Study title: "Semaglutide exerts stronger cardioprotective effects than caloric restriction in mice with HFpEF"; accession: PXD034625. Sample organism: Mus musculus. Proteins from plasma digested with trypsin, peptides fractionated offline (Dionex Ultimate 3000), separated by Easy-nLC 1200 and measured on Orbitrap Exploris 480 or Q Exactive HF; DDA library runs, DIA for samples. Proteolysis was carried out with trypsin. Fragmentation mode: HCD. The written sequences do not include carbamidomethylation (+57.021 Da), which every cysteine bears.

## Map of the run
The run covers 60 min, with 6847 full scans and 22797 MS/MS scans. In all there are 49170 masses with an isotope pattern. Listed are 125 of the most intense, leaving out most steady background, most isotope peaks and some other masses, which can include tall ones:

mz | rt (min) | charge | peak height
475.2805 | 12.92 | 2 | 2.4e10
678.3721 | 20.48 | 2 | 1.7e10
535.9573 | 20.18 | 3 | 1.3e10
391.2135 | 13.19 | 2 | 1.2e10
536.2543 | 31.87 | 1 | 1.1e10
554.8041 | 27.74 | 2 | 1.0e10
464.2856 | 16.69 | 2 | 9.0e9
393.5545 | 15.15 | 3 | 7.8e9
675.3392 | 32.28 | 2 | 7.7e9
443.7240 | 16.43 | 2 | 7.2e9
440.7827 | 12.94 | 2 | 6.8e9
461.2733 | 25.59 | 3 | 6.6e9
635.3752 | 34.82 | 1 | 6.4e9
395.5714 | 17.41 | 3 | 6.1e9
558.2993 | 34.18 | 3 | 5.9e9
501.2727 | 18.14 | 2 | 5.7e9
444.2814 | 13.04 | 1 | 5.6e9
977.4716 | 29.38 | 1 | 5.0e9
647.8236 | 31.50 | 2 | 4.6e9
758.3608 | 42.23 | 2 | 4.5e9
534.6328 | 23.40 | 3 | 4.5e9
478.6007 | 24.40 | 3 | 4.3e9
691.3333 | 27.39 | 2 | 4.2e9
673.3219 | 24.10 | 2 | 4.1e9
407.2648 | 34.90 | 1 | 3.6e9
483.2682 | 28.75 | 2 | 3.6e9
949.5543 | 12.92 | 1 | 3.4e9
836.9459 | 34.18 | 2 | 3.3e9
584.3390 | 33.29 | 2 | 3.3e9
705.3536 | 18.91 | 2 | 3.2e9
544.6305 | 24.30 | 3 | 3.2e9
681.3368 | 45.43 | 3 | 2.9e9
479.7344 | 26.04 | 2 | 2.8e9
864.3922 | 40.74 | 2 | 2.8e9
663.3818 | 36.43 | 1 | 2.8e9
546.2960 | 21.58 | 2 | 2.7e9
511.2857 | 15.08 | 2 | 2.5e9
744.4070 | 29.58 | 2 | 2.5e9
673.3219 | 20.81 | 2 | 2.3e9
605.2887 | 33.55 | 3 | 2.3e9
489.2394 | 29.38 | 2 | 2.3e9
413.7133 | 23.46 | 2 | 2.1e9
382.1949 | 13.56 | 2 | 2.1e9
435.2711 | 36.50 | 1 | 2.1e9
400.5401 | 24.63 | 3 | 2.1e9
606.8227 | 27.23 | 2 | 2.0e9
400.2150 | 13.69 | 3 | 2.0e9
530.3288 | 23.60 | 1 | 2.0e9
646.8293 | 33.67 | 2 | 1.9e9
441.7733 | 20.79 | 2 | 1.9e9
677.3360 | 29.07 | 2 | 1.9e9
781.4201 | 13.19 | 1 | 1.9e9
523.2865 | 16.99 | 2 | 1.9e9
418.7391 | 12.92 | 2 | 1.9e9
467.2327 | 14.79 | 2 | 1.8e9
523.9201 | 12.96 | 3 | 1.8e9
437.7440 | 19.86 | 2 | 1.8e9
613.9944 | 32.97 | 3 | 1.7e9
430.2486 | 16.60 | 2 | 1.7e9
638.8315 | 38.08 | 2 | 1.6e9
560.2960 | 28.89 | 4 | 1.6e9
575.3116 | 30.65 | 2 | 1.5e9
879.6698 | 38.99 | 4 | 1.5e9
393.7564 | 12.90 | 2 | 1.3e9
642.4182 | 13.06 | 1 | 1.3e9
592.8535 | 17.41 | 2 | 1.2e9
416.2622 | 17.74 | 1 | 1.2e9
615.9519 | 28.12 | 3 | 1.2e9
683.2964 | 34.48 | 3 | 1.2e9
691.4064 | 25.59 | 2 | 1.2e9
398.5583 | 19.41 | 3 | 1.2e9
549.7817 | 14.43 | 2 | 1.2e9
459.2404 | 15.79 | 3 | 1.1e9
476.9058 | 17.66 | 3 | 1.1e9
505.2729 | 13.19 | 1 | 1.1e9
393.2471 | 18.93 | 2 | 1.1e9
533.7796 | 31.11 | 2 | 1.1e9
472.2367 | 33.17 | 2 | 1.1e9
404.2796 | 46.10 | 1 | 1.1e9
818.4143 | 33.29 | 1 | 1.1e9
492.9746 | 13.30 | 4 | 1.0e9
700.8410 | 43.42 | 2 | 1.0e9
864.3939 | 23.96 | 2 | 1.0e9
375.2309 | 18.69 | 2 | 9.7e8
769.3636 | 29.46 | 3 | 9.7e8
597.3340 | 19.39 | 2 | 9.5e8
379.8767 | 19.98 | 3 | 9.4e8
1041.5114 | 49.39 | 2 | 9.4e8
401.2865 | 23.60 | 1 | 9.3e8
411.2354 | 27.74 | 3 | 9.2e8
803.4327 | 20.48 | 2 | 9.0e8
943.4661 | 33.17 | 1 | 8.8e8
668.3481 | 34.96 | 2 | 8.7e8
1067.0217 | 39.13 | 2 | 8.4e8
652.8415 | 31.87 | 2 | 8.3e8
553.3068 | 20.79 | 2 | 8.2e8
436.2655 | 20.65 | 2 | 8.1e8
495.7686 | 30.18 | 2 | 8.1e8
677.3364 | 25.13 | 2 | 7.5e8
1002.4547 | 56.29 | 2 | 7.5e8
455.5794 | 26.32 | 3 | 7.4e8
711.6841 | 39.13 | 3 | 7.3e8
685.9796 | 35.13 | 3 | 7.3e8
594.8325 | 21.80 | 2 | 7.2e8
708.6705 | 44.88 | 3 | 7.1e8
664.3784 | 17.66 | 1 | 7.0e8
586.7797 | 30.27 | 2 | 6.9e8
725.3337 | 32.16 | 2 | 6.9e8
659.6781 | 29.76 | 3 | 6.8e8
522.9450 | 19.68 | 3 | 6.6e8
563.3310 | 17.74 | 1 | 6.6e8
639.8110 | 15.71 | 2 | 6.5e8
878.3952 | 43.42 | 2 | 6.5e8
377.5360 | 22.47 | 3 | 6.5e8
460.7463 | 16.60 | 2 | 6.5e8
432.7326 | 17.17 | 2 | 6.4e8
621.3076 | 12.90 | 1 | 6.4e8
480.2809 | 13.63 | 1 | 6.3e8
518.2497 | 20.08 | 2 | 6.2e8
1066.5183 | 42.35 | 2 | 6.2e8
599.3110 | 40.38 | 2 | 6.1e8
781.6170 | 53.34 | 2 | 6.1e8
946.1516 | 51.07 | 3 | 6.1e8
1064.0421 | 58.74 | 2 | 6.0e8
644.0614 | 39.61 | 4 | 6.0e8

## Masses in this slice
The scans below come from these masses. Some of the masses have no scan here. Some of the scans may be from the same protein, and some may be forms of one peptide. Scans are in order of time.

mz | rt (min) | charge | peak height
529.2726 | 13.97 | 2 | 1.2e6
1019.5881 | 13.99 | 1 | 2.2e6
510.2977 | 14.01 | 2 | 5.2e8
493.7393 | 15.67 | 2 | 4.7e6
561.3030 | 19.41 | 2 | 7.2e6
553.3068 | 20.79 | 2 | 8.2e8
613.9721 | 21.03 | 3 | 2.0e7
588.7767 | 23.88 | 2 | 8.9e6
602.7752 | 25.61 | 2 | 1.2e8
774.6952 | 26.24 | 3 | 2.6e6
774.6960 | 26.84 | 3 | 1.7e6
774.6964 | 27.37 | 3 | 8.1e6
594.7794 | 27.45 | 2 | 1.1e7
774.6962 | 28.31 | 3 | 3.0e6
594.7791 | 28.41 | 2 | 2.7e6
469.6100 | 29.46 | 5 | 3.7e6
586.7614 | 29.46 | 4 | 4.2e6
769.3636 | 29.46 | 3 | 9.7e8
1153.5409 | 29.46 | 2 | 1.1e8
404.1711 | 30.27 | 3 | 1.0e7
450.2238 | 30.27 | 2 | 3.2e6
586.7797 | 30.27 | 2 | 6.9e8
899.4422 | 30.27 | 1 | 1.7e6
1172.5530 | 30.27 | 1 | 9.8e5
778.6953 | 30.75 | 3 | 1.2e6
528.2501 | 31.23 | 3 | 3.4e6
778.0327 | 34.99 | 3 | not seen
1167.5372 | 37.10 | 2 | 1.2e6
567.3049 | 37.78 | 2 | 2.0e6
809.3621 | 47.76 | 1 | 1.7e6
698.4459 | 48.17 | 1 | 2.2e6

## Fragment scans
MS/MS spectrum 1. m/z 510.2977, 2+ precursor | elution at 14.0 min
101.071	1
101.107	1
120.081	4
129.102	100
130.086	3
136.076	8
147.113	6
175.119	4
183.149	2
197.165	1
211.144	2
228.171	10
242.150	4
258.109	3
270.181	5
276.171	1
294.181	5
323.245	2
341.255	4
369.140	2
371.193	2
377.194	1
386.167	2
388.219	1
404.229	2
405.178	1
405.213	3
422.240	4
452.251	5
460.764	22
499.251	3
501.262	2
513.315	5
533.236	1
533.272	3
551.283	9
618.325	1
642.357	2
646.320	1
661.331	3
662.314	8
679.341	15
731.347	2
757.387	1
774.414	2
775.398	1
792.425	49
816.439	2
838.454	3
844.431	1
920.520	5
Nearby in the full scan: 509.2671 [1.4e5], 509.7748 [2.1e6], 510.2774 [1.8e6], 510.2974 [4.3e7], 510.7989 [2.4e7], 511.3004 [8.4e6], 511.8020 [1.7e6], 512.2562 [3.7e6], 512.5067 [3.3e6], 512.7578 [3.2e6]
Leading candidate: VKIQEQFK
Posterior probability: 99%
From: Beta-2-glycoprotein 1 (Apoh, Q01339)
Assigned peaks: {"y1 +K": 147.113, "y2 +F": 294.181, "y3 +Q": 422.240, "y4 +E": 551.283, "y5 +Q": 679.341, "y6 +I": 792.425, "y7 +K": 920.520, "y7^2": 460.764, "b2 +VK": 228.171, "b3 +I": 341.255, "y1-H2O": 129.102, "y1-NH3": 130.086, "y2-H2O": 276.171, "y3-H2O": 404.229, "y3-NH3": 405.213, "y4-H2O": 533.272, "y5-H2O": 661.331, "y5-NH3": 662.314, "y6-H2O": 774.414, "y6-NH3": 775.398, "y7-NH3^2": 452.251, "b2-NH3": 211.144, "b3-H2O": 323.245, "internal IQ": 242.150, "internal QE": 258.109, "internal IQE": 371.193, "internal QEQ": 386.167, "internal EQF": 405.178, "internal IQEQ": 499.251, "internal QEQF": 533.236, "imm. Q": 101.071, "imm. K": 101.107, "imm. F": 120.081}

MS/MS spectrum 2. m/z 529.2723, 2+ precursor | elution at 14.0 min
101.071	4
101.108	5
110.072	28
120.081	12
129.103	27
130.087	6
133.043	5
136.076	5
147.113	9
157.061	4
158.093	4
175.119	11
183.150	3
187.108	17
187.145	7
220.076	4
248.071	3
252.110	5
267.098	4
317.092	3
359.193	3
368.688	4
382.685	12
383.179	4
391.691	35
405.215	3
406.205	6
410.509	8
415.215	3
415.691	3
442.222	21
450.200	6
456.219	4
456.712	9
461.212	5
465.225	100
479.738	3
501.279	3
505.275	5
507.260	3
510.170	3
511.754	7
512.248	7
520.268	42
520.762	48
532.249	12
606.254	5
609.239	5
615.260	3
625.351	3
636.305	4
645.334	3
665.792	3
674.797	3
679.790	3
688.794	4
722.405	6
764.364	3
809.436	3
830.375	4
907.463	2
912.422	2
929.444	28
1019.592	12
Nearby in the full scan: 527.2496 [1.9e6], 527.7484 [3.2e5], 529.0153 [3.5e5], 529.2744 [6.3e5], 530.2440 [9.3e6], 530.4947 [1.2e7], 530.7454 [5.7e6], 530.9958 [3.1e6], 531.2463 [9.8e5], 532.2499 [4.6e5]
Compared with scan 1, this peptide measures about 37.95 Da heavier. Shared peaks include that scan's y1. Shifted by that mass, divided by the ion's charge: scan 1's y6 to 830.375, y7^2 to 479.738.
Leading candidate: VKIQEQFK plus a calcium ion in place of two protons (+37.947 Da), site not determined
Posterior probability: 60%
Other candidates: something else (40%)
From: Beta-2-glycoprotein 1 (Apoh, Q01339), if the peptide is right
Assigned peaks: {"y1 +K": 147.113, "y6": 830.375, "y6^2": 415.691, "y7^2 +K": 479.738, "b5": 636.305, "b6 +Q": 764.364, "b6^2": 382.685, "b7^2 +F": 456.219, "y1-H2O": 129.103, "y1-NH3": 130.087, "y3-NH3": 405.215, "p-H2O^2": 520.268, "p-NH3^2": 520.762, "imm. Q": 101.071, "imm. K": 101.108, "imm. F": 120.081}

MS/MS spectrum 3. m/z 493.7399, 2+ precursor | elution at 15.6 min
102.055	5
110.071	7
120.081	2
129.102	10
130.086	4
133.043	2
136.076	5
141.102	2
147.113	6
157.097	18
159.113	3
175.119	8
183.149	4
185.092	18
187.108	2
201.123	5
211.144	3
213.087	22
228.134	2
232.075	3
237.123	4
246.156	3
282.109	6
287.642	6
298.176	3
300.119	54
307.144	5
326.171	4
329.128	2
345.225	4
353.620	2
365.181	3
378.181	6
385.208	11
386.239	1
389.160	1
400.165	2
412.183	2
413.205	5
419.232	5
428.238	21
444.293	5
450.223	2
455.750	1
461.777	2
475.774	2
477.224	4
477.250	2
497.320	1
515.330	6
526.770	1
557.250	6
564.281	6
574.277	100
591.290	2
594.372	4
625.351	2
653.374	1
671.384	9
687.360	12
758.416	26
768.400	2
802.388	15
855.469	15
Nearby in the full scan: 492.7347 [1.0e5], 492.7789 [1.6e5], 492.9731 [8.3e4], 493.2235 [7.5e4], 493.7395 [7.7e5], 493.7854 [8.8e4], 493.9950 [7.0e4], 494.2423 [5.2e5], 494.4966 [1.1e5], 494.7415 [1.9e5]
Leading candidate: SPDIPACAR
Posterior probability: 99%
From: Beta-2-glycoprotein 1 (Apoh, Q01339)
Assigned peaks: {"y1 +R": 175.119, "y2 +A": 246.156, "y4 +AC": 477.224, "y5 +P": 574.277, "y5^2": 287.642, "y6 +I": 687.360, "y7 +D": 802.388, "y8^2 +P": 450.223, "b2 +SP": 185.092, "b3 +D": 300.119, "b4 +I": 413.205, "y3-NH3": 389.160, "y5-NH3": 557.250, "b3-H2O": 282.109, "a2": 157.097, "a4": 385.208, "internal IP-CO": 183.149, "internal IP": 211.144, "internal PD": 213.087, "internal AC": 232.075, "internal PDI": 326.171, "internal PAC": 329.128, "internal PACA": 400.165, "imm. C(cam)": 133.043}

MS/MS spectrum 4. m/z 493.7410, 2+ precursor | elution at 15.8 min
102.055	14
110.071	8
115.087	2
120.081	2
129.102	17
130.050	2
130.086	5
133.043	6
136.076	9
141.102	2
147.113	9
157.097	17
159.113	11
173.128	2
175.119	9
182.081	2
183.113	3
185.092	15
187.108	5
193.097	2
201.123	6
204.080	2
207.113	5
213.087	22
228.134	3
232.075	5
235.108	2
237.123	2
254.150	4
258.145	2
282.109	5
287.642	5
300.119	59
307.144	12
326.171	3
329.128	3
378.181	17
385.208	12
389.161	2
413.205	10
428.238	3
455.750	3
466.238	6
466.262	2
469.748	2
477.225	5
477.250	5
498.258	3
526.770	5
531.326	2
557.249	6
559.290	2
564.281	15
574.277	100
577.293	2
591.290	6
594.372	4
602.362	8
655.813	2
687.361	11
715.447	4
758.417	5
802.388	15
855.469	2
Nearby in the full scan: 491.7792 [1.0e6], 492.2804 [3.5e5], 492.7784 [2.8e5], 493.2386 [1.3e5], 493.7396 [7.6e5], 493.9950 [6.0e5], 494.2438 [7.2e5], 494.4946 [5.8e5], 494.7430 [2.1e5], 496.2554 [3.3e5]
Same precursor as scan 3 and at about the same time. Shared peaks include scan 3's b3, b4, y1, y4, y5, y5^2, y6 and y7.
Leading candidate: SPDIPACAR
Posterior probability: 99%
From: Beta-2-glycoprotein 1 (Apoh, Q01339)
Assigned peaks: {"y1 +R": 175.119, "y4 +ACA": 477.225, "y5 +P": 574.277, "y5^2": 287.642, "y6 +I": 687.361, "y7 +D": 802.388, "b2 +SP": 185.092, "b3 +D": 300.119, "b4 +I": 413.205, "y3-NH3": 389.161, "y5-NH3": 557.249, "b3-H2O": 282.109, "a2": 157.097, "a4": 385.208, "internal AC-CO": 204.080, "internal PD": 213.087, "internal AC": 232.075, "internal PDI": 326.171, "internal PAC": 329.128, "imm. C(cam)": 133.043}

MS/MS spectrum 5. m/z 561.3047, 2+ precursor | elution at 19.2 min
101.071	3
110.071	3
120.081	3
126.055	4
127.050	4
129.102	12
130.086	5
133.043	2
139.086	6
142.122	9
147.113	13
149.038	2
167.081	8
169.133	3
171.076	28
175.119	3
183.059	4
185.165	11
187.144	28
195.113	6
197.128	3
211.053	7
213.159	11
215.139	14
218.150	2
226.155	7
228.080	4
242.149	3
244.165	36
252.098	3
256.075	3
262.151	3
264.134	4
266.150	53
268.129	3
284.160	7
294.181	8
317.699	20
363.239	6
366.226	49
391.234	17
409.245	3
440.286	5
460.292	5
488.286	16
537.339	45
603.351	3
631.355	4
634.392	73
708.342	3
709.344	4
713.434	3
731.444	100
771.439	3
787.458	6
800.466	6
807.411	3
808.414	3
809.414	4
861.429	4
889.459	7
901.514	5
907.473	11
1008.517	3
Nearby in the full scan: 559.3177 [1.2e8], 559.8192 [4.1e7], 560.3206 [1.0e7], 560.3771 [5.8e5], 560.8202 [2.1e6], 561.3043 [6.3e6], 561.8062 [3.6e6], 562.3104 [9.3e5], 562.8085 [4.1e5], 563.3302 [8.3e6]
Leading candidate: ITCP[Oxidation]PPPVPK
Posterior probability: 75%
Other candidates: something else (25%)
From: Beta-2-glycoprotein 1 (Apoh, Q01339), if the peptide is right
Assigned peaks: {"y1 +K": 147.113, "y2 +P": 244.165, "y4 +PV": 440.286, "y5 +P": 537.339, "y6 +P": 634.392, "y6^2": 317.699, "y8 +CP[Oxidation]": 907.473, "y9 +T": 1008.517, "b2 +IT": 215.139, "y1-H2O": 129.102, "y1-NH3": 130.086, "y2-H2O": 226.155, "b2-H2O": 197.128, "a2": 187.144, "internal PPV": 294.181, "internal PPPV": 391.234, "internal PPPVP": 488.286, "imm. C(cam)": 133.043}

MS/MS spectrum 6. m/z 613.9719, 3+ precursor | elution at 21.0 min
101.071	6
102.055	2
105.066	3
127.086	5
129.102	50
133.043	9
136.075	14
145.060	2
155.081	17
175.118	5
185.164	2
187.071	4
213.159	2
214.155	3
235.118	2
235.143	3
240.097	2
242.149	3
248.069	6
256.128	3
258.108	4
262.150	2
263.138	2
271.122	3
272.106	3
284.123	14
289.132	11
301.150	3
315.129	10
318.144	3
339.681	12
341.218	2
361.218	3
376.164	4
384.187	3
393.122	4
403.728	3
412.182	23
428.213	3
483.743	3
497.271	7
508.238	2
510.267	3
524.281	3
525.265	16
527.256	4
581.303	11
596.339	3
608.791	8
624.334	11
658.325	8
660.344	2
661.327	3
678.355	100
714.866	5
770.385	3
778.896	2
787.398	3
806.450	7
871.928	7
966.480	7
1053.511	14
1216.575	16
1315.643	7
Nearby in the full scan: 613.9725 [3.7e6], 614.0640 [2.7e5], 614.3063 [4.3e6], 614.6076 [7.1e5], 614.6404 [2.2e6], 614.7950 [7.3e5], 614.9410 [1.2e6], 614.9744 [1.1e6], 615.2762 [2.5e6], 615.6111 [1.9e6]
Leading candidate: PGEQIVYSCKPGYVSR
Posterior probability: 99%
From: Beta-2-glycoprotein 1 (Apoh, Q01339)
Assigned peaks: {"y1 +R": 175.118, "y2 +S": 262.150, "y3 +V": 361.218, "y4 +Y": 524.281, "y5 +G": 581.303, "y6 +P": 678.355, "y6^2": 339.681, "y7 +K": 806.450, "y7^2": 403.728, "y8 +C": 966.480, "y8^2": 483.743, "y9 +S": 1053.511, "y9^2": 527.256, "y10 +Y": 1216.575, "y10^2": 608.791, "y11 +V": 1315.643, "y11^2": 658.325, "y12^2 +I": 714.866, "y13^2 +Q": 778.896, "y15^2 +GE": 871.928, "b2 +PG": 155.081, "b3 +E": 284.123, "b4 +Q": 412.182, "b5 +I": 525.265, "b6 +V": 624.334, "b7 +Y": 787.398, "y6-H2O": 660.344, "y6-NH3": 661.327, "b5-NH3": 508.238, "a2": 127.086, "a3": 256.128, "a4": 384.187, "a5": 497.271, "a6": 596.339, "internal IV-CO": 185.164, "internal GE": 187.071, "internal IV": 213.159, "internal QI-CO": 214.155, "internal VY-CO": 235.143, "internal EQ-H2O": 240.097, "internal QI": 242.149, "internal SC": 248.069, "internal EQ": 258.108, "internal VY": 263.138, "internal CK": 289.132, "internal GEQ": 315.129, "internal PGY": 318.144, "internal QIV": 341.218, "internal SCK": 376.164, "internal GEQI": 428.213, "imm. Q": 101.071, "imm. E": 102.055, "imm. C(cam)": 133.043, "imm. Y": 136.075}

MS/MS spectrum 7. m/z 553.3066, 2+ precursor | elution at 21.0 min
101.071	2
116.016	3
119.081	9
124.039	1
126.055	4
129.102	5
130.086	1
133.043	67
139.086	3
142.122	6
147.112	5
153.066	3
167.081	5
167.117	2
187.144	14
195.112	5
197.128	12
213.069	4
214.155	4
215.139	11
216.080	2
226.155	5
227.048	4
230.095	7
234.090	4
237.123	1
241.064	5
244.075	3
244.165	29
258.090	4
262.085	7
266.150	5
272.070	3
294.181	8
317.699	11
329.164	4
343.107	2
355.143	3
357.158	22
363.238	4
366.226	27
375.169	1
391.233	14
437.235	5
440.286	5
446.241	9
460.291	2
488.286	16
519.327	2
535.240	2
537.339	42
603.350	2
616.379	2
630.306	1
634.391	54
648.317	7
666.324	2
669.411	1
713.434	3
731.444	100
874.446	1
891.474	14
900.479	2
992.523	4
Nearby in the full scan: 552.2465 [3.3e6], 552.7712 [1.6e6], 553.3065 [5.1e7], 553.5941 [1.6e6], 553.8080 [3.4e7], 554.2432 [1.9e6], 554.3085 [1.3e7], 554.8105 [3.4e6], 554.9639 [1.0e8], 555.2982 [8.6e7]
Leading candidate: ITCPPPPVPK
Posterior probability: 99%
From: Beta-2-glycoprotein 1 (Apoh, Q01339)
Assigned peaks: {"y1 +K": 147.112, "y2 +P": 244.165, "y4 +PV": 440.286, "y5 +P": 537.339, "y6 +P": 634.391, "y6^2": 317.699, "y7 +P": 731.444, "y7^2": 366.226, "y8 +C": 891.474, "y8^2": 446.241, "y9 +T": 992.523, "b2 +IT": 215.139, "b3 +C": 375.169, "b6 +PPP": 666.324, "y1-H2O": 129.102, "y1-NH3": 130.086, "y2-H2O": 226.155, "y8-NH3": 874.446, "b2-H2O": 197.128, "b3-H2O": 357.158, "b6-H2O": 648.317, "a2": 187.144, "internal PP-CO": 167.117, "internal PP": 195.112, "internal CP-CO": 230.095, "internal TC-CO": 234.090, "internal TC-H2O": 244.075, "internal CP": 258.090, "internal TC": 262.085, "internal PPV": 294.181, "internal CPP": 355.143, "internal PPPV": 391.233, "internal PPPPV": 488.286, "imm. C(cam)": 133.043}

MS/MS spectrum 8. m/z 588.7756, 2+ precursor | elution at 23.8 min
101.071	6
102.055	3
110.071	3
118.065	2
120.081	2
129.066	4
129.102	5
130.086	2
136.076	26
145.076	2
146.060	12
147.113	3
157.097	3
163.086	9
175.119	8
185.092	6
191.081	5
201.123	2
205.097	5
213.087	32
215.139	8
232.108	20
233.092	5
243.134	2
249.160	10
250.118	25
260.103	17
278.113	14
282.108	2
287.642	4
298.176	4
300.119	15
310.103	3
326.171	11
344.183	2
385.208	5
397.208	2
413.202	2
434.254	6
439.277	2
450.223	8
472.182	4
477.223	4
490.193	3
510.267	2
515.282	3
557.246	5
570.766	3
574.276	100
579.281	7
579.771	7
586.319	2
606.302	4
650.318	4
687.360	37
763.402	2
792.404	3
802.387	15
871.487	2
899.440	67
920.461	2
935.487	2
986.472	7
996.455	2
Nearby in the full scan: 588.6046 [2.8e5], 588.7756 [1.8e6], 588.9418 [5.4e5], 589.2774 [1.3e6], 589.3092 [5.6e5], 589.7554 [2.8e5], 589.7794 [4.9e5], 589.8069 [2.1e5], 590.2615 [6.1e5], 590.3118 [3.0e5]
Against scan 4, the neutral mass is about 190.07 Da heavier. The peaks in common include that scan's y1, y4, y5, y5^2, y6 and y7. Moved by the same mass: scan 4's b3 to 490.193 (b4 here).
Leading candidate: W[Trp->Kynurenin]SPDIPACAR
Posterior probability: 90%
From: Beta-2-glycoprotein 1 (Apoh, Q01339)
Assigned peaks: {"y1 +R": 175.119, "y4 +ACA": 477.223, "y5 +P": 574.276, "y5^2": 287.642, "y6 +I": 687.360, "y6^2": 344.183, "y7 +D": 802.387, "y8 +P": 899.440, "y8^2": 450.223, "y9 +S": 986.472, "b2 +W[Trp->Kynurenin]S": 278.113, "b4 +PD": 490.193, "y5-NH3": 557.246, "b2-H2O": 260.103, "b4-H2O": 472.182, "a1": 163.086, "a2": 250.118, "p-H2O^2": 579.771, "internal SP-CO": 157.097, "internal SP": 185.092, "internal PD": 213.087, "internal SPD-H2O": 282.108, "internal SPD": 300.119, "internal PDI": 326.171, "internal DIPA": 397.208, "internal SPDI": 413.202}

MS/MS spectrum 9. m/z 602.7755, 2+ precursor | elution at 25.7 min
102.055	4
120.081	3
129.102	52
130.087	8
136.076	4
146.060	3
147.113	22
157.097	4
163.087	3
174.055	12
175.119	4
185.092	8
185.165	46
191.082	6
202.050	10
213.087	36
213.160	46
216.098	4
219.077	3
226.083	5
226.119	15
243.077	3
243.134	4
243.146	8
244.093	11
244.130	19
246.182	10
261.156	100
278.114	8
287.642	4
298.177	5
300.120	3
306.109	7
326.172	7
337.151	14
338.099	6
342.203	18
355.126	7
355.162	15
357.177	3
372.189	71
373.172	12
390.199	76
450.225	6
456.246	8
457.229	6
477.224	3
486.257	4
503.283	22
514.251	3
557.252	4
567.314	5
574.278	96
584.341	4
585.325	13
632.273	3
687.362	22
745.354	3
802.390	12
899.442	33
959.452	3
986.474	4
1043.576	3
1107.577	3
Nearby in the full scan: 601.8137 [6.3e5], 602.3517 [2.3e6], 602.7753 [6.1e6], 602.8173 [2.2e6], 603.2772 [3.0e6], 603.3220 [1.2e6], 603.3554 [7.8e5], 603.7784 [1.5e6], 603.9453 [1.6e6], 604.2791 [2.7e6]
Relative to scan 8, the neutral mass is about 28.00 Da heavier. The peaks in common include that scan's y4, y5, y5^2, y6, y7, y8, y8^2 and y9. Shifted by that mass: that scan's b2 to 306.109.
Leading candidate: W[Dioxidation]SPDIPACAR
Posterior probability: 90%
From: Beta-2-glycoprotein 1 (Apoh, Q01339)
Assigned peaks: {"y1 +R": 175.119, "y4 +ACA": 477.224, "y5 +P": 574.278, "y5^2": 287.642, "y6 +I": 687.362, "y7 +D": 802.390, "y8 +P": 899.442, "y8^2": 450.225, "y9 +S": 986.474, "b2 +W[Dioxidation]S": 306.109, "y5-NH3": 557.252, "a1": 191.082, "a2": 278.114, "internal SPD": 300.120, "internal PDI": 326.172}

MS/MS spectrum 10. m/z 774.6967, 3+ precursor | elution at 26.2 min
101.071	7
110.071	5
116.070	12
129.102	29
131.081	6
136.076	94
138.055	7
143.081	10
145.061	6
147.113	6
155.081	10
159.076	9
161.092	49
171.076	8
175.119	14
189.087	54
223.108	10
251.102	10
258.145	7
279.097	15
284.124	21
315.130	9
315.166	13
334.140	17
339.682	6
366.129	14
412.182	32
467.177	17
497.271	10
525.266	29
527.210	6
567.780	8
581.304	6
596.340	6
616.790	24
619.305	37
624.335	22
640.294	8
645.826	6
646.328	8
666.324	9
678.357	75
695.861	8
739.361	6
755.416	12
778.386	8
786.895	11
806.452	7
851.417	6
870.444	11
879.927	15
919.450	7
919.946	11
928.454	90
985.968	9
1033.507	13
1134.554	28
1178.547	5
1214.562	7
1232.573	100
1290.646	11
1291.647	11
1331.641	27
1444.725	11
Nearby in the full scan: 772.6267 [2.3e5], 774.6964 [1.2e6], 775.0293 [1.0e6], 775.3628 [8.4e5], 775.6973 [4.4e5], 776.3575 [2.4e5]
Leading candidate: no confident match

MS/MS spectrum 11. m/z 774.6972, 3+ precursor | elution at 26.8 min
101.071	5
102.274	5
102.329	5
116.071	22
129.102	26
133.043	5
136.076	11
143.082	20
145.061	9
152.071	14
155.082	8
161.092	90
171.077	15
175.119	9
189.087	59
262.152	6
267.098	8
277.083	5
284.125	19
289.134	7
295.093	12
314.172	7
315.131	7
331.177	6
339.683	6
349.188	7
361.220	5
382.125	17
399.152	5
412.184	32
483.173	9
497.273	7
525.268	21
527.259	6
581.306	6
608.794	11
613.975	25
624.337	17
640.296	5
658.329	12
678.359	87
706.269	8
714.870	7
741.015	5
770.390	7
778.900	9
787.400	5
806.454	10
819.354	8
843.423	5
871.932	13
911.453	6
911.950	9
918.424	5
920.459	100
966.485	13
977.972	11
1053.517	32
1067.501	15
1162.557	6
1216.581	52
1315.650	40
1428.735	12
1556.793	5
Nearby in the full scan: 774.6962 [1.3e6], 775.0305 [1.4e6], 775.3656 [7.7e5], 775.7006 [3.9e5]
Leading candidate: no confident match

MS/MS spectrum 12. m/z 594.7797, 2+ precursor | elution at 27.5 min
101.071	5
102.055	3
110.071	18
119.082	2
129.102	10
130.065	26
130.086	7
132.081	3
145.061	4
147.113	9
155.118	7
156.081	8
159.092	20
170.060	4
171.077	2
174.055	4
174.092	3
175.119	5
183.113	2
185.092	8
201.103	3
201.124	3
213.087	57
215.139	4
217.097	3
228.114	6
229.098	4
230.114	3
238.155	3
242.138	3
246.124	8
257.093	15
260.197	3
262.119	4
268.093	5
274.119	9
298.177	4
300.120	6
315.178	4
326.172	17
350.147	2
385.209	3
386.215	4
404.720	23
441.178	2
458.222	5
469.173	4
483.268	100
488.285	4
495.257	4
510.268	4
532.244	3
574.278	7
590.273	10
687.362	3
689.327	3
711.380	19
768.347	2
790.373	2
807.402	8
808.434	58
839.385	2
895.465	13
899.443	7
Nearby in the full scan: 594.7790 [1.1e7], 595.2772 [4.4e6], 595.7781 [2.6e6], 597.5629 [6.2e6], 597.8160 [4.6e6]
Leading candidate: unknown

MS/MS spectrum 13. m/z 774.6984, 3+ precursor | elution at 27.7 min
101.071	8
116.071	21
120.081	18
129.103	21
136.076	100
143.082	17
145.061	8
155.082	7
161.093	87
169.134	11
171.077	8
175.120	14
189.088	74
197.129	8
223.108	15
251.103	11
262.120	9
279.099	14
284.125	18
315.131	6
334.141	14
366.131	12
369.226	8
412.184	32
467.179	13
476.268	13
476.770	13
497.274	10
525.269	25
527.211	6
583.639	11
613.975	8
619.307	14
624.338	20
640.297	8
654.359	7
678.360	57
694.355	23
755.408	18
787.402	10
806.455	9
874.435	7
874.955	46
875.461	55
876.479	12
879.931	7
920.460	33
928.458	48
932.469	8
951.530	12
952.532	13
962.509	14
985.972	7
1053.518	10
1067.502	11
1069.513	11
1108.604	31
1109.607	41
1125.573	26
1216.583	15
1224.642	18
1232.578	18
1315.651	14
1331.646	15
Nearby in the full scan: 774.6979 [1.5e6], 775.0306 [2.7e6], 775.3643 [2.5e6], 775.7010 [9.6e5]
Leading candidate: no reliable match

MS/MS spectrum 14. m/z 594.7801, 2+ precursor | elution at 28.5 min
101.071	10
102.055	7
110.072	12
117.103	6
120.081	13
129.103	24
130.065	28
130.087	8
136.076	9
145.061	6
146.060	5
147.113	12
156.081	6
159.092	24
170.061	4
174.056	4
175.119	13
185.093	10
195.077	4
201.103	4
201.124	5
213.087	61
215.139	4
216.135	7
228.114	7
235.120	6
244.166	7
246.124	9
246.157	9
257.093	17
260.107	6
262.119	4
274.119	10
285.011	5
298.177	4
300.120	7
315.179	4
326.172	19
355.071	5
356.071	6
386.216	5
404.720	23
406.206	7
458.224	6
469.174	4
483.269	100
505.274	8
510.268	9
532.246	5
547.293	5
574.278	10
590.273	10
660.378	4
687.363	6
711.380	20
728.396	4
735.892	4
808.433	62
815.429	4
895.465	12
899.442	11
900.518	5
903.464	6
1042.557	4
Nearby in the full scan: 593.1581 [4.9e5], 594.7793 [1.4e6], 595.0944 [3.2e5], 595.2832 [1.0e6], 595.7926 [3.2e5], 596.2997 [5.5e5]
Leading candidate: WSP[Oxidation]DIPACAR
Posterior probability: 35%
Other candidates: something else (65%)
From: Beta-2-glycoprotein 1 (Apoh, Q01339), if the peptide is right
Assigned peaks: {"y1 +R": 175.119, "y2 +A": 246.157, "y5 +PAC": 574.278, "y6 +I": 687.363, "y8^2 +P[Oxidation]D": 458.224, "b2 +WS": 274.119, "a2": 246.124, "imm. W": 159.092}

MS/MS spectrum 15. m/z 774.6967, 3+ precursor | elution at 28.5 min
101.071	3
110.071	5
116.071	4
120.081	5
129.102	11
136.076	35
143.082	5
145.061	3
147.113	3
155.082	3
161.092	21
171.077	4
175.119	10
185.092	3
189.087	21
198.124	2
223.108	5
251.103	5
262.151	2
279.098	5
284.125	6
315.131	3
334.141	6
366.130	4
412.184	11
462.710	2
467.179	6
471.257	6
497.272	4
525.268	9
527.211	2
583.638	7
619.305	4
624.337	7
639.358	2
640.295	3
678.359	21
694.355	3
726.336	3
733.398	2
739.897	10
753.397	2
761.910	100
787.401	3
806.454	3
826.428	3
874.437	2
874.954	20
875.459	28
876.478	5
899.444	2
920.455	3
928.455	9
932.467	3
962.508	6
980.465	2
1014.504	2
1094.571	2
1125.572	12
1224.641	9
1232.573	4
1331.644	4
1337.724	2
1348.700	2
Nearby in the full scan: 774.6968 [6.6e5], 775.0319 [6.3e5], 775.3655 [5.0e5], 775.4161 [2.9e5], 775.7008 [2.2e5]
Leading candidate: not identified

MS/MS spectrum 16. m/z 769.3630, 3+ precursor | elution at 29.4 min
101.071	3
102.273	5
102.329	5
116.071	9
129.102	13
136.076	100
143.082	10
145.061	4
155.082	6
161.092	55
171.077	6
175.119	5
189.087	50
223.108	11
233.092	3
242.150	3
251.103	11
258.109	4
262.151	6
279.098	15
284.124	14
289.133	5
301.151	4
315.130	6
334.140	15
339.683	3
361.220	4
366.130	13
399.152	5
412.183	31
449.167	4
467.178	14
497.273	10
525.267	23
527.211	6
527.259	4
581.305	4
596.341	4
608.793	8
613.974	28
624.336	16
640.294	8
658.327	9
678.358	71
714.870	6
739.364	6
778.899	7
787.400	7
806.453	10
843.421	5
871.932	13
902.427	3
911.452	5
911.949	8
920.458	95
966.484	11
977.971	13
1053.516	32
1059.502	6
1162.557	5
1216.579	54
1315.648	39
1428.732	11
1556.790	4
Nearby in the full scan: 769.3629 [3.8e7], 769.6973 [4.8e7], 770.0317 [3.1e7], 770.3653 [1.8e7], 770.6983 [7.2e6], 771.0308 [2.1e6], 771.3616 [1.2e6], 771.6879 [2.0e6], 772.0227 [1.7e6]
Relative to scan 6, this peptide measures about 466.17 Da heavier. Shared peaks include that scan's y9^2, y10, y10^2, y11, y11^2, y12^2, y13^2 and y15^2.
Leading candidate: TSYDPGEQIVYSCKPGYVSR
Posterior probability: 99%
From: Beta-2-glycoprotein 1 (Apoh, Q01339)
Assigned peaks: {"y1 +R": 175.119, "y2 +S": 262.151, "y3 +V": 361.220, "y5 +GY": 581.305, "y6 +P": 678.358, "y6^2": 339.683, "y7 +K": 806.453, "y8 +C": 966.484, "y9 +S": 1053.516, "y9^2": 527.259, "y10 +Y": 1216.579, "y10^2": 608.793, "y11 +V": 1315.648, "y11^2": 658.327, "y12 +I": 1428.732, "y12^2": 714.870, "y13 +Q": 1556.790, "y13^2": 778.899, "y14^2 +E": 843.421, "y15^2 +G": 871.932, "y16^2 +P": 920.458, "y17^2 +D": 977.971, "y18^2 +Y": 1059.502, "b2 +TS": 189.087, "b4 +YD": 467.178, "y16-H2O^2": 911.452, "y16-NH3^2": 911.949, "b2-H2O": 171.077, "b3-H2O": 334.140, "b4-H2O": 449.167, "a2": 161.092, "internal PG": 155.082, "internal SY-CO": 223.108, "internal SY-H2O": 233.092, "internal QI": 242.150, "internal SY": 251.103, "internal EQ": 258.109, "internal YD": 279.098, "internal PGE": 284.124, "internal CK": 289.133, "internal GEQ": 315.130, "internal SYD": 366.130, "internal DPGE": 399.152, "internal PGEQ": 412.183, "internal PGEQI": 525.267, "internal PGEQIV": 624.336, "imm. Q": 101.071, "imm. Y": 136.076}

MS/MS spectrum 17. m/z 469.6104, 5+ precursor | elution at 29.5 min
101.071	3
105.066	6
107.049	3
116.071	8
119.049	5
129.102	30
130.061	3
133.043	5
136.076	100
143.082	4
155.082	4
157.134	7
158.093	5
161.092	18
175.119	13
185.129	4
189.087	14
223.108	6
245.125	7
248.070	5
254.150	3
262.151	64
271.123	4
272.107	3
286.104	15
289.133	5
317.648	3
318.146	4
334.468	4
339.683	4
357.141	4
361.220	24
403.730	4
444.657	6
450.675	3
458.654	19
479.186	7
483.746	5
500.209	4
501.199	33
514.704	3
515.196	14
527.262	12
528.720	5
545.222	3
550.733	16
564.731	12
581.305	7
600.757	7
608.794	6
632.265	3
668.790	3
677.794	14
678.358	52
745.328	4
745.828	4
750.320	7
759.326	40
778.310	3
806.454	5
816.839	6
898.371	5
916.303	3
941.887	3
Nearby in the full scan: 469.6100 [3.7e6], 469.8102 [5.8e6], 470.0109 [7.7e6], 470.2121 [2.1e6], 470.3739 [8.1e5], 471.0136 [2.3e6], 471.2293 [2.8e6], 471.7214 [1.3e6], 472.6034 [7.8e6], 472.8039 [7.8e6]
Relative to scan 16, this peptide measures about 37.95 Da heavier. Shared peaks include scan 16's y2, y3, y5, y6, y6^2, y7, y9^2 and y10^2.
Leading candidate: TSYDPGEQIVYSCKPGYVSR and a calcium ion in place of two protons (+37.947 Da), position not fixed by the fragments
Posterior probability: 90%
From: Beta-2-glycoprotein 1 (Apoh, Q01339)
Assigned peaks: {"y1 +R": 175.119, "y2 +S": 262.151, "y3 +V": 361.220, "y5 +GY": 581.305, "y6 +P": 678.358, "y6^2": 339.683, "y7 +K": 806.454, "y7^2": 403.730, "y8^2 +C": 483.746, "y9^2 +S": 527.262, "y10^2 +Y": 608.794, "b2 +TS": 189.087, "b8": 916.303, "y1-NH3": 158.093, "y2-NH3": 245.125, "a2": 161.092, "internal PG": 155.082, "internal SC": 248.070, "internal CK": 289.133, "internal PGY": 318.146, "imm. Q": 101.071, "imm. C(cam)": 133.043, "imm. Y": 136.076}

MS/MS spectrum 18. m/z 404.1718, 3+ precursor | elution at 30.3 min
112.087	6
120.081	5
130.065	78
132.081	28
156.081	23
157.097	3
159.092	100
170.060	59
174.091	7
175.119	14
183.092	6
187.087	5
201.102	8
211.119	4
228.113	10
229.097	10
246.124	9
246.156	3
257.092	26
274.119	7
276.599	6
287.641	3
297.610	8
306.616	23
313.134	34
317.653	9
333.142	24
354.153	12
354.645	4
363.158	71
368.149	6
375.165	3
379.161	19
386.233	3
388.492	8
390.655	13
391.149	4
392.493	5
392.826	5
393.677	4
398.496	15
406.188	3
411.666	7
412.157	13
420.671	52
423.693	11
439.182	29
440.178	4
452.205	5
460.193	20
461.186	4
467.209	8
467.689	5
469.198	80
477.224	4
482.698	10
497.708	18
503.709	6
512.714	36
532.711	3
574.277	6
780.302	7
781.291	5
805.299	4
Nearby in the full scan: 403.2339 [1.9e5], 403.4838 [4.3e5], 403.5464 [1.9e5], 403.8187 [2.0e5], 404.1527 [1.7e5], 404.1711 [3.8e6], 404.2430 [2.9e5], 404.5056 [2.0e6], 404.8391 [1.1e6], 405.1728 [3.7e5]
Relative to scan 9, this peptide measures about 5.96 Da heavier. The peaks in common include that scan's y1, y4, y5 and y5^2.
Leading candidate: WSPDIPACAR, carrying a calcium ion in place of two protons (+37.947 Da) at an undetermined site
Posterior probability: 90%
From: Beta-2-glycoprotein 1 (Apoh, Q01339)
Assigned peaks: {"y1 +R": 175.119, "y2 +A": 246.156, "y3 +C": 406.188, "y4 +A": 477.224, "y5 +P": 574.277, "y5^2": 287.641, "y7^2 +D[Cation:Ca]I": 420.671, "y8^2 +P": 469.198, "y8^3": 313.134, "y9^2 +S": 512.714, "b2 +WS": 274.119, "y4-NH3": 460.193, "y7-H2O^2": 411.666, "y7-NH3^2": 412.157, "y9-H2O^2": 503.709, "a2": 246.124, "p-NH3^3": 398.496, "imm. R-NH3": 112.087, "imm. W": 159.092}

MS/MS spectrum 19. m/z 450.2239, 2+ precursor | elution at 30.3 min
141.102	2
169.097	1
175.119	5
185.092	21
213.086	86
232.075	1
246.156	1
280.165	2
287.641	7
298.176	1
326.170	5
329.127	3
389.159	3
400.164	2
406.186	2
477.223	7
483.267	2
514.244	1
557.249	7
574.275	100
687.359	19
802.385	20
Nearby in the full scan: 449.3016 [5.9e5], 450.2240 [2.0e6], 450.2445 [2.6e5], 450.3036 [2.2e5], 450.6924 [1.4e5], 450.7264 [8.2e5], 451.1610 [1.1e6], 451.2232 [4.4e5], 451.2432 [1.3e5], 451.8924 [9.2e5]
Against scan 3, the neutral mass is about 87.03 Da lighter. Shared peaks include that scan's y1, y2, y4, y5, y5^2, y6 and y7. Shifted by that mass: that scan's b3 to 213.086 (b2 here), b4 to 326.170 (b3 here).
Leading candidate: PDIPACAR
Posterior probability: 99%
From: Beta-2-glycoprotein 1 (Apoh, Q01339)
Assigned peaks: {"y1 +R": 175.119, "y2 +A": 246.156, "y3 +C": 406.186, "y4 +A": 477.223, "y5 +P": 574.275, "y5^2": 287.641, "y6 +I": 687.359, "y7 +D": 802.385, "b2 +PD": 213.086, "b3 +I": 326.170, "y3-NH3": 389.159, "y5-NH3": 557.249, "a2": 185.092, "a3": 298.176, "internal PA-CO": 141.102, "internal PA": 169.097, "internal AC": 232.075, "internal PAC": 329.127, "internal PACA": 400.164}

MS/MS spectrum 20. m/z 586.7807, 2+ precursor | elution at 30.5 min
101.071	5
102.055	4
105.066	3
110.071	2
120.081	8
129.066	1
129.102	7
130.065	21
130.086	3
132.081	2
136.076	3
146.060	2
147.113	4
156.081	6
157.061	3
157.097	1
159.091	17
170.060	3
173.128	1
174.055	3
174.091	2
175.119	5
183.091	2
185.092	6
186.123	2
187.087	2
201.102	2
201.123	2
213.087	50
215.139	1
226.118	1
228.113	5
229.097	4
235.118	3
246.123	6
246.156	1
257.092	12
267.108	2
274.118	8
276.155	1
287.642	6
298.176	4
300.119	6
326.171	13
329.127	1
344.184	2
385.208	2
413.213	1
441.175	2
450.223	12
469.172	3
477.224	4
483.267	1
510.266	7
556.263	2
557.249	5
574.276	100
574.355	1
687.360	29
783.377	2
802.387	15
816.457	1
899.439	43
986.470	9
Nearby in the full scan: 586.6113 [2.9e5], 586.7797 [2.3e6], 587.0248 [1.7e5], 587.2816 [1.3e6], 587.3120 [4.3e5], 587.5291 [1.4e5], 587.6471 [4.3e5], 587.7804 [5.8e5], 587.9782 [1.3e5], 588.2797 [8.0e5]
Relative to scan 8, this peptide measures about 3.99 Da lighter. The peaks in common include scan 8's y5, y5^2, y6, y6^2, y7, y8, y8^2 and y9. Moved by the same mass: scan 8's b2 to 274.118.
Leading candidate: WSPDIPACAR
Posterior probability: 99%
From: Beta-2-glycoprotein 1 (Apoh, Q01339)
Assigned peaks: {"y1 +R": 175.119, "y2 +A": 246.156, "y4 +AC": 477.224, "y5 +P": 574.276, "y5^2": 287.642, "y6 +I": 687.360, "y6^2": 344.184, "y7 +D": 802.387, "y8 +P": 899.439, "y8^2": 450.223, "y9 +S": 986.470, "b2 +WS": 274.118, "y5-NH3": 557.249, "a2": 246.123, "internal SP-CO": 157.097, "internal SP": 185.092, "internal PD": 213.087, "internal SPD": 300.119, "internal PDI": 326.171, "internal PAC": 329.127, "imm. W": 159.091}

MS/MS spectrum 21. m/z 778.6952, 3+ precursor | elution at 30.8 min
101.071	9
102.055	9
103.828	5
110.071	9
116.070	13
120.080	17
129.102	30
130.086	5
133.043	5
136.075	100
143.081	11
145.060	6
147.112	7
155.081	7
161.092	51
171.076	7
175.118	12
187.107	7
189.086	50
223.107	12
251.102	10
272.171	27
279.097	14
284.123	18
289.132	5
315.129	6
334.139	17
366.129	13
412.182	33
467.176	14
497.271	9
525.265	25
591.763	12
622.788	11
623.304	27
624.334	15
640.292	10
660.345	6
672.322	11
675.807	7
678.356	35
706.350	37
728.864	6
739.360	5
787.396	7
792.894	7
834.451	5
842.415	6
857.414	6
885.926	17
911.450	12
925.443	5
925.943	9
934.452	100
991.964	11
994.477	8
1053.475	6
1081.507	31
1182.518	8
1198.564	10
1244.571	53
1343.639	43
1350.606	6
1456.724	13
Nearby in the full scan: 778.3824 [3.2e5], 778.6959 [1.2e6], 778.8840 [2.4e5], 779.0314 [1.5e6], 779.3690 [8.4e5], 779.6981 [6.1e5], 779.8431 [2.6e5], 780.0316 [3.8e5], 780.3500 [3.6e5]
Leading candidate: none found

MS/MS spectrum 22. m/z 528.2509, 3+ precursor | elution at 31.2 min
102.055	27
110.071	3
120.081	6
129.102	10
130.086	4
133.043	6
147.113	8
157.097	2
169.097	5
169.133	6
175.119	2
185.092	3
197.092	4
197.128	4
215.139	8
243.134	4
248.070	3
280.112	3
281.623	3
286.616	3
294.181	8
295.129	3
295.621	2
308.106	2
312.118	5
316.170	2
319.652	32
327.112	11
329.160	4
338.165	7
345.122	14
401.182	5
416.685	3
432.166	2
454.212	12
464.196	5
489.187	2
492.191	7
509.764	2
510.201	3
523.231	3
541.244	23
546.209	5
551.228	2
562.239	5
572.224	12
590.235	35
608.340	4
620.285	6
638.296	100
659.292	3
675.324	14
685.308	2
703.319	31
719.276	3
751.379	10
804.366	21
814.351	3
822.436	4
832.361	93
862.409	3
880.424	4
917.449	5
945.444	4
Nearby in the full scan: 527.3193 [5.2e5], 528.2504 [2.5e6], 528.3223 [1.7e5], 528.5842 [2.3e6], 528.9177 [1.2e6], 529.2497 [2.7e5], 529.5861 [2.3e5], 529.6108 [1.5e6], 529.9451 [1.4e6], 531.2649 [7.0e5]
Leading candidate: CRDGTIEIPSCFK
Posterior probability: 99%
From: Beta-2-glycoprotein 1 (Apoh, Q01339)
Assigned peaks: {"y1 +K": 147.113, "y2 +F": 294.181, "y3 +C": 454.212, "y4 +S": 541.244, "y5 +P": 638.296, "y5^2": 319.652, "y6 +I": 751.379, "y7 +E": 880.424, "b3 +CRD": 432.166, "b4 +G": 489.187, "b5 +T": 590.235, "b5^2": 295.621, "b6 +I": 703.319, "b7 +E": 832.361, "b7^2": 416.685, "b8 +I": 945.444, "y1-H2O": 129.102, "y1-NH3": 130.086, "y4-H2O": 523.231, "y5-H2O": 620.285, "y7-H2O": 862.409, "b5-H2O": 572.224, "b5-H2O^2": 286.616, "b6-H2O": 685.308, "b7-H2O": 814.351, "a1": 133.043, "a5": 562.239, "a6": 675.324, "a7": 804.366, "a8": 917.449, "internal PS-CO": 157.097, "internal PS": 185.092, "internal TI-H2O": 197.128, "internal TI": 215.139, "internal IE": 243.134, "internal SC": 248.070, "internal CF-CO": 280.112, "internal CF": 308.106, "internal PSC-H2O": 327.112, "internal PSC": 345.122, "internal PSCF": 492.191, "imm. E": 102.055, "imm. F": 120.081}

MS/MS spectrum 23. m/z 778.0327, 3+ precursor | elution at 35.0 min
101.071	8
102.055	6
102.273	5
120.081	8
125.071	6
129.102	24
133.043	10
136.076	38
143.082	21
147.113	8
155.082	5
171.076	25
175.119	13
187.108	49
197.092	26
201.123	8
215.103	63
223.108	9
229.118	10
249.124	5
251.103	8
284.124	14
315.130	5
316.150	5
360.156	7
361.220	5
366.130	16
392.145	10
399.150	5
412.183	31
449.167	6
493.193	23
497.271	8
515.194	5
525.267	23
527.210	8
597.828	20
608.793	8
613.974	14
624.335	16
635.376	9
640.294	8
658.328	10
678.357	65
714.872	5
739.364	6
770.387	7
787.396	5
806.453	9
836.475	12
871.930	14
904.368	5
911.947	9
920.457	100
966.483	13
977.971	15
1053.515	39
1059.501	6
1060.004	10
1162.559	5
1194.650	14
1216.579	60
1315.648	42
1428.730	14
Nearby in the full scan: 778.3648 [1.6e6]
Relative to scan 16, the neutral mass is about 26.01 Da heavier. Recurring here: that scan's y11, y11^2, y12, y12^2, y15^2, y16^2, y17^2 and y18^2. Shifted by that mass: scan 16's b2 to 215.103, b4 to 493.193.
Leading candidate: [Delta:H(2)C(2)]-TSYDPGEQIVYSCKPGYVSR
Posterior probability: 80%
Other candidates: something else (20%)
From: Beta-2-glycoprotein 1 (Apoh, Q01339), if the peptide is right
Assigned peaks: {"y1 +R": 175.119, "y3 +VS": 361.220, "y6 +PGY": 678.357, "y7 +K": 806.453, "y8 +C": 966.483, "y9 +S": 1053.515, "y10 +Y": 1216.579, "y10^2": 608.793, "y11 +V": 1315.648, "y11^2": 658.328, "y12 +I": 1428.730, "y12^2": 714.872, "y15^2 +GEQ": 871.930, "y16^2 +P": 920.457, "y17^2 +D": 977.971, "y18^2 +Y": 1059.501, "b2 +[Delta:H(2)C(2)]-TS": 215.103, "b4 +YD": 493.193, "b8": 904.368, "y13-NH3^2": 770.387, "y16-NH3^2": 911.947, "b2-H2O": 197.092, "b3-H2O": 360.156, "a2": 187.108, "internal PG": 155.082, "internal SY-CO": 223.108, "internal SY": 251.103, "internal PGE": 284.124, "internal GEQ": 315.130, "internal SYD": 366.130, "internal DPGE": 399.150, "internal PGEQ": 412.183, "internal PGEQI": 525.267, "internal PGEQIV": 624.335, "imm. Q": 101.071, "imm. E": 102.055, "imm. C(cam)": 133.043, "imm. Y": 136.076, "y18^2 M+1": 1060.004}

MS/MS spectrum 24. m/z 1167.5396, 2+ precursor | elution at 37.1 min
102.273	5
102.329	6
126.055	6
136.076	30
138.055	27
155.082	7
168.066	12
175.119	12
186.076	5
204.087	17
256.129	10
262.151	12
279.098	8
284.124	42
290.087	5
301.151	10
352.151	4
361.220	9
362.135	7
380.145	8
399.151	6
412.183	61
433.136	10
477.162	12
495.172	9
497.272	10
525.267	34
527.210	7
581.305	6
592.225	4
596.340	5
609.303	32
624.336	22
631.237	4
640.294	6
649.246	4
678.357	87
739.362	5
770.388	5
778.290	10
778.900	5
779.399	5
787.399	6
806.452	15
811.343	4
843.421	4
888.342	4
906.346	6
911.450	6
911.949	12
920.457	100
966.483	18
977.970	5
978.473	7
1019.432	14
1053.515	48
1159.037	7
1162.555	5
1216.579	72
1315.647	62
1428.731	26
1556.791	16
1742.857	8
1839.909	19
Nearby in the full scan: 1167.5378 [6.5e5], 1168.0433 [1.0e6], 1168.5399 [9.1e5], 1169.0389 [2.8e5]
Compared with scan 16, this peptide measures about 28.00 Da heavier. Shared peaks include that scan's y10, y11, y12, y13, y13^2, y14^2, y16^2 and y17^2. Shifted by that mass: scan 16's b4 to 495.172.
Leading candidate: TS[Formyl]YDPGEQIVYSCKPGYVSR
Posterior probability: 50%
Other candidates: T[Formyl]SYDPGEQIVYSCKPGYVSR (20%); [Formyl]-TSYDPGEQIVYSCKPGYVSR (15%); something else (15%)
The doubt is over which residue is modified.
From: Beta-2-glycoprotein 1 (Apoh, Q01339)
Assigned peaks, taking the likeliest candidate: {"y1 +R": 175.119, "y2 +S": 262.151, "y3 +V": 361.220, "y5 +GY": 581.305, "y6 +P": 678.357, "y7 +K": 806.452, "y8 +C": 966.483, "y9 +S": 1053.515, "y10 +Y": 1216.579, "y11 +V": 1315.647, "y12 +I": 1428.731, "y13 +Q": 1556.791, "y13^2": 778.900, "y14^2 +E": 843.421, "y15 +G": 1742.857, "y16 +P": 1839.909, "y16^2": 920.457, "y17^2 +D": 977.970, "b3 +TS[Formyl]Y": 380.145, "b4 +D": 495.172, "b5 +P": 592.225, "b6 +G": 649.246, "b7 +E": 778.290, "b8 +Q": 906.346, "b9 +I": 1019.432, "y13-NH3^2": 770.388, "y16-H2O^2": 911.450, "y16-NH3^2": 911.949, "b3-H2O": 362.135, "b4-H2O": 477.162, "b6-H2O": 631.237, "b8-H2O": 888.342, "a3": 352.151, "p-NH3^2": 1159.037, "internal PG": 155.082, "internal S[Formyl]Y": 279.098, "internal PGE": 284.124, "internal DPGE": 399.151, "internal PGEQ": 412.183, "internal PGEQI": 525.267, "internal PGEQIV": 624.336, "imm. Y": 136.076, "y13^2 M+1": 779.399, "y17^2 M+1": 978.473}

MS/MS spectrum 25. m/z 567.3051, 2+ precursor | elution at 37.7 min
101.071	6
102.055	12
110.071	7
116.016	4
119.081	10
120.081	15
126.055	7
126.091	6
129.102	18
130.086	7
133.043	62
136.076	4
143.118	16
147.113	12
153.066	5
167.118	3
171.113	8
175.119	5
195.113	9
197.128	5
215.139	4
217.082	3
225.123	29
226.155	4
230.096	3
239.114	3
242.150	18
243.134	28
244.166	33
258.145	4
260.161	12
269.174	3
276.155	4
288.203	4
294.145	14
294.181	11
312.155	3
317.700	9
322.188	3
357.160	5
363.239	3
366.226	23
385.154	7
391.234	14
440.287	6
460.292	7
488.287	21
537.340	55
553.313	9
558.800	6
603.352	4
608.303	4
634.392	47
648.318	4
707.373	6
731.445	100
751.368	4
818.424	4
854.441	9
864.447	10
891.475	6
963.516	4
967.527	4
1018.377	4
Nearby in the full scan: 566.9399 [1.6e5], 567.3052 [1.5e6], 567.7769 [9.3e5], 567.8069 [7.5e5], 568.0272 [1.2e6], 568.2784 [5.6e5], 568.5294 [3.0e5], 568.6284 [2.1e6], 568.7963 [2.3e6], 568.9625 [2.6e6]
Against scan 7, the neutral mass is about 28.00 Da heavier. Shared peaks include that scan's y2, y4, y5, y6, y6^2, y7, y7^2 and y8. Moved by the same mass: scan 7's b2 to 243.134.
Leading candidate: [Formyl]-ITCPPPPVPK
Posterior probability: 80%
Other candidates: IT[Formyl]CPPPPVPK (10%)
The doubt is over which residue is modified.
From: Beta-2-glycoprotein 1 (Apoh, Q01339)
Assigned peaks, taking the likeliest candidate: {"y1 +K": 147.113, "y2 +P": 244.166, "y4 +PV": 440.287, "y5 +P": 537.340, "y5^2": 269.174, "y6 +P": 634.392, "y6^2": 317.700, "y7 +P": 731.445, "y7^2": 366.226, "y8 +C": 891.475, "b2 +[Formyl]-IT": 243.134, "y1-H2O": 129.102, "y1-NH3": 130.086, "y2-H2O": 226.155, "b2-H2O": 225.123, "b3-H2O": 385.154, "a2": 215.139, "internal PP-CO": 167.118, "internal PP": 195.113, "internal PV": 197.128, "internal PPV": 294.181, "internal PPPV": 391.234, "internal PPPPV": 488.287, "imm. C(cam)": 133.043}

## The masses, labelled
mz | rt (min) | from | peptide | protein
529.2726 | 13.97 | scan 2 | VKIQEQFK with a calcium ion in place of two protons (+37.947 Da) (unlocalised) (uncertain) | Apoh, if the peptide is right
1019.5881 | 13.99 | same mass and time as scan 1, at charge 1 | VKIQEQFK | Apoh
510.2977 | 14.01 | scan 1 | VKIQEQFK | Apoh
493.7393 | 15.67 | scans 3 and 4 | SPDIPACAR | Apoh
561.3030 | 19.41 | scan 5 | ITCP[Oxidation]PPPVPK (uncertain) | Apoh, if the peptide is right
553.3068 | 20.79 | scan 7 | ITCPPPPVPK | Apoh
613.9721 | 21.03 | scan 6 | PGEQIVYSCKPGYVSR | Apoh
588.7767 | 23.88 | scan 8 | W[Trp->Kynurenin]SPDIPACAR | Apoh
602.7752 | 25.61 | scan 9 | W[Dioxidation]SPDIPACAR | Apoh
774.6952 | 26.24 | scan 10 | unassigned | -
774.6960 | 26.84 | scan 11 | unassigned | -
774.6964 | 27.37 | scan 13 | unassigned | -
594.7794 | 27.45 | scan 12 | unassigned | -
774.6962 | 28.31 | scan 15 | unassigned | -
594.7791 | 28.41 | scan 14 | WSP[Oxidation]DIPACAR (only a guess) | Apoh, if the peptide is right
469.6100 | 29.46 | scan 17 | TSYDPGEQIVYSCKPGYVSR and a calcium ion in place of two protons (+37.947 Da), position not fixed by the fragments | Apoh
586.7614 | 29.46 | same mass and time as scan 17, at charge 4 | TSYDPGEQIVYSCKPGYVSR, carrying a calcium ion in place of two protons (+37.947 Da) at an undetermined site | Apoh
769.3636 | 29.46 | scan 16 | TSYDPGEQIVYSCKPGYVSR | Apoh
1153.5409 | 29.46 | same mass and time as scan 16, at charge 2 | TSYDPGEQIVYSCKPGYVSR | Apoh
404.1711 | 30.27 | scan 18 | WSPDIPACAR plus a calcium ion in place of two protons (+37.947 Da), site not determined | Apoh
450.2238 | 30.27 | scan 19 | PDIPACAR | Apoh
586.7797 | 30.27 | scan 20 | WSPDIPACAR | Apoh
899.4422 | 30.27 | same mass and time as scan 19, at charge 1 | PDIPACAR | Apoh
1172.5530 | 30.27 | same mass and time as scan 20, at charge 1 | WSPDIPACAR | Apoh
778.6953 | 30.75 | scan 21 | unassigned | -
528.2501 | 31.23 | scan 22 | CRDGTIEIPSCFK | Apoh
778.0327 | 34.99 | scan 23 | [Delta:H(2)C(2)]-TSYDPGEQIVYSCKPGYVSR (uncertain) | Apoh, if the peptide is right
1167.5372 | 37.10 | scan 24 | TS[Formyl]YDPGEQIVYSCKPGYVSR (site uncertain) | Apoh
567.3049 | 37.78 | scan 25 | [Formyl]-ITCPPPPVPK (site uncertain) | Apoh
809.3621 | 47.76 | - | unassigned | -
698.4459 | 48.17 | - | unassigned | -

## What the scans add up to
- Scans 1, 3, 4, 6, 7, 8, 9, 16, 17, 18, 19, 20, 22, 24 and 25: 8 peptides of Beta-2-glycoprotein 1 (Apoh, Q01339). These scans cover residues 39-58, 130-149, 280-287 and 315-327 of its 345 residues. Scans 2, 5, 14 and 23 may belong here too.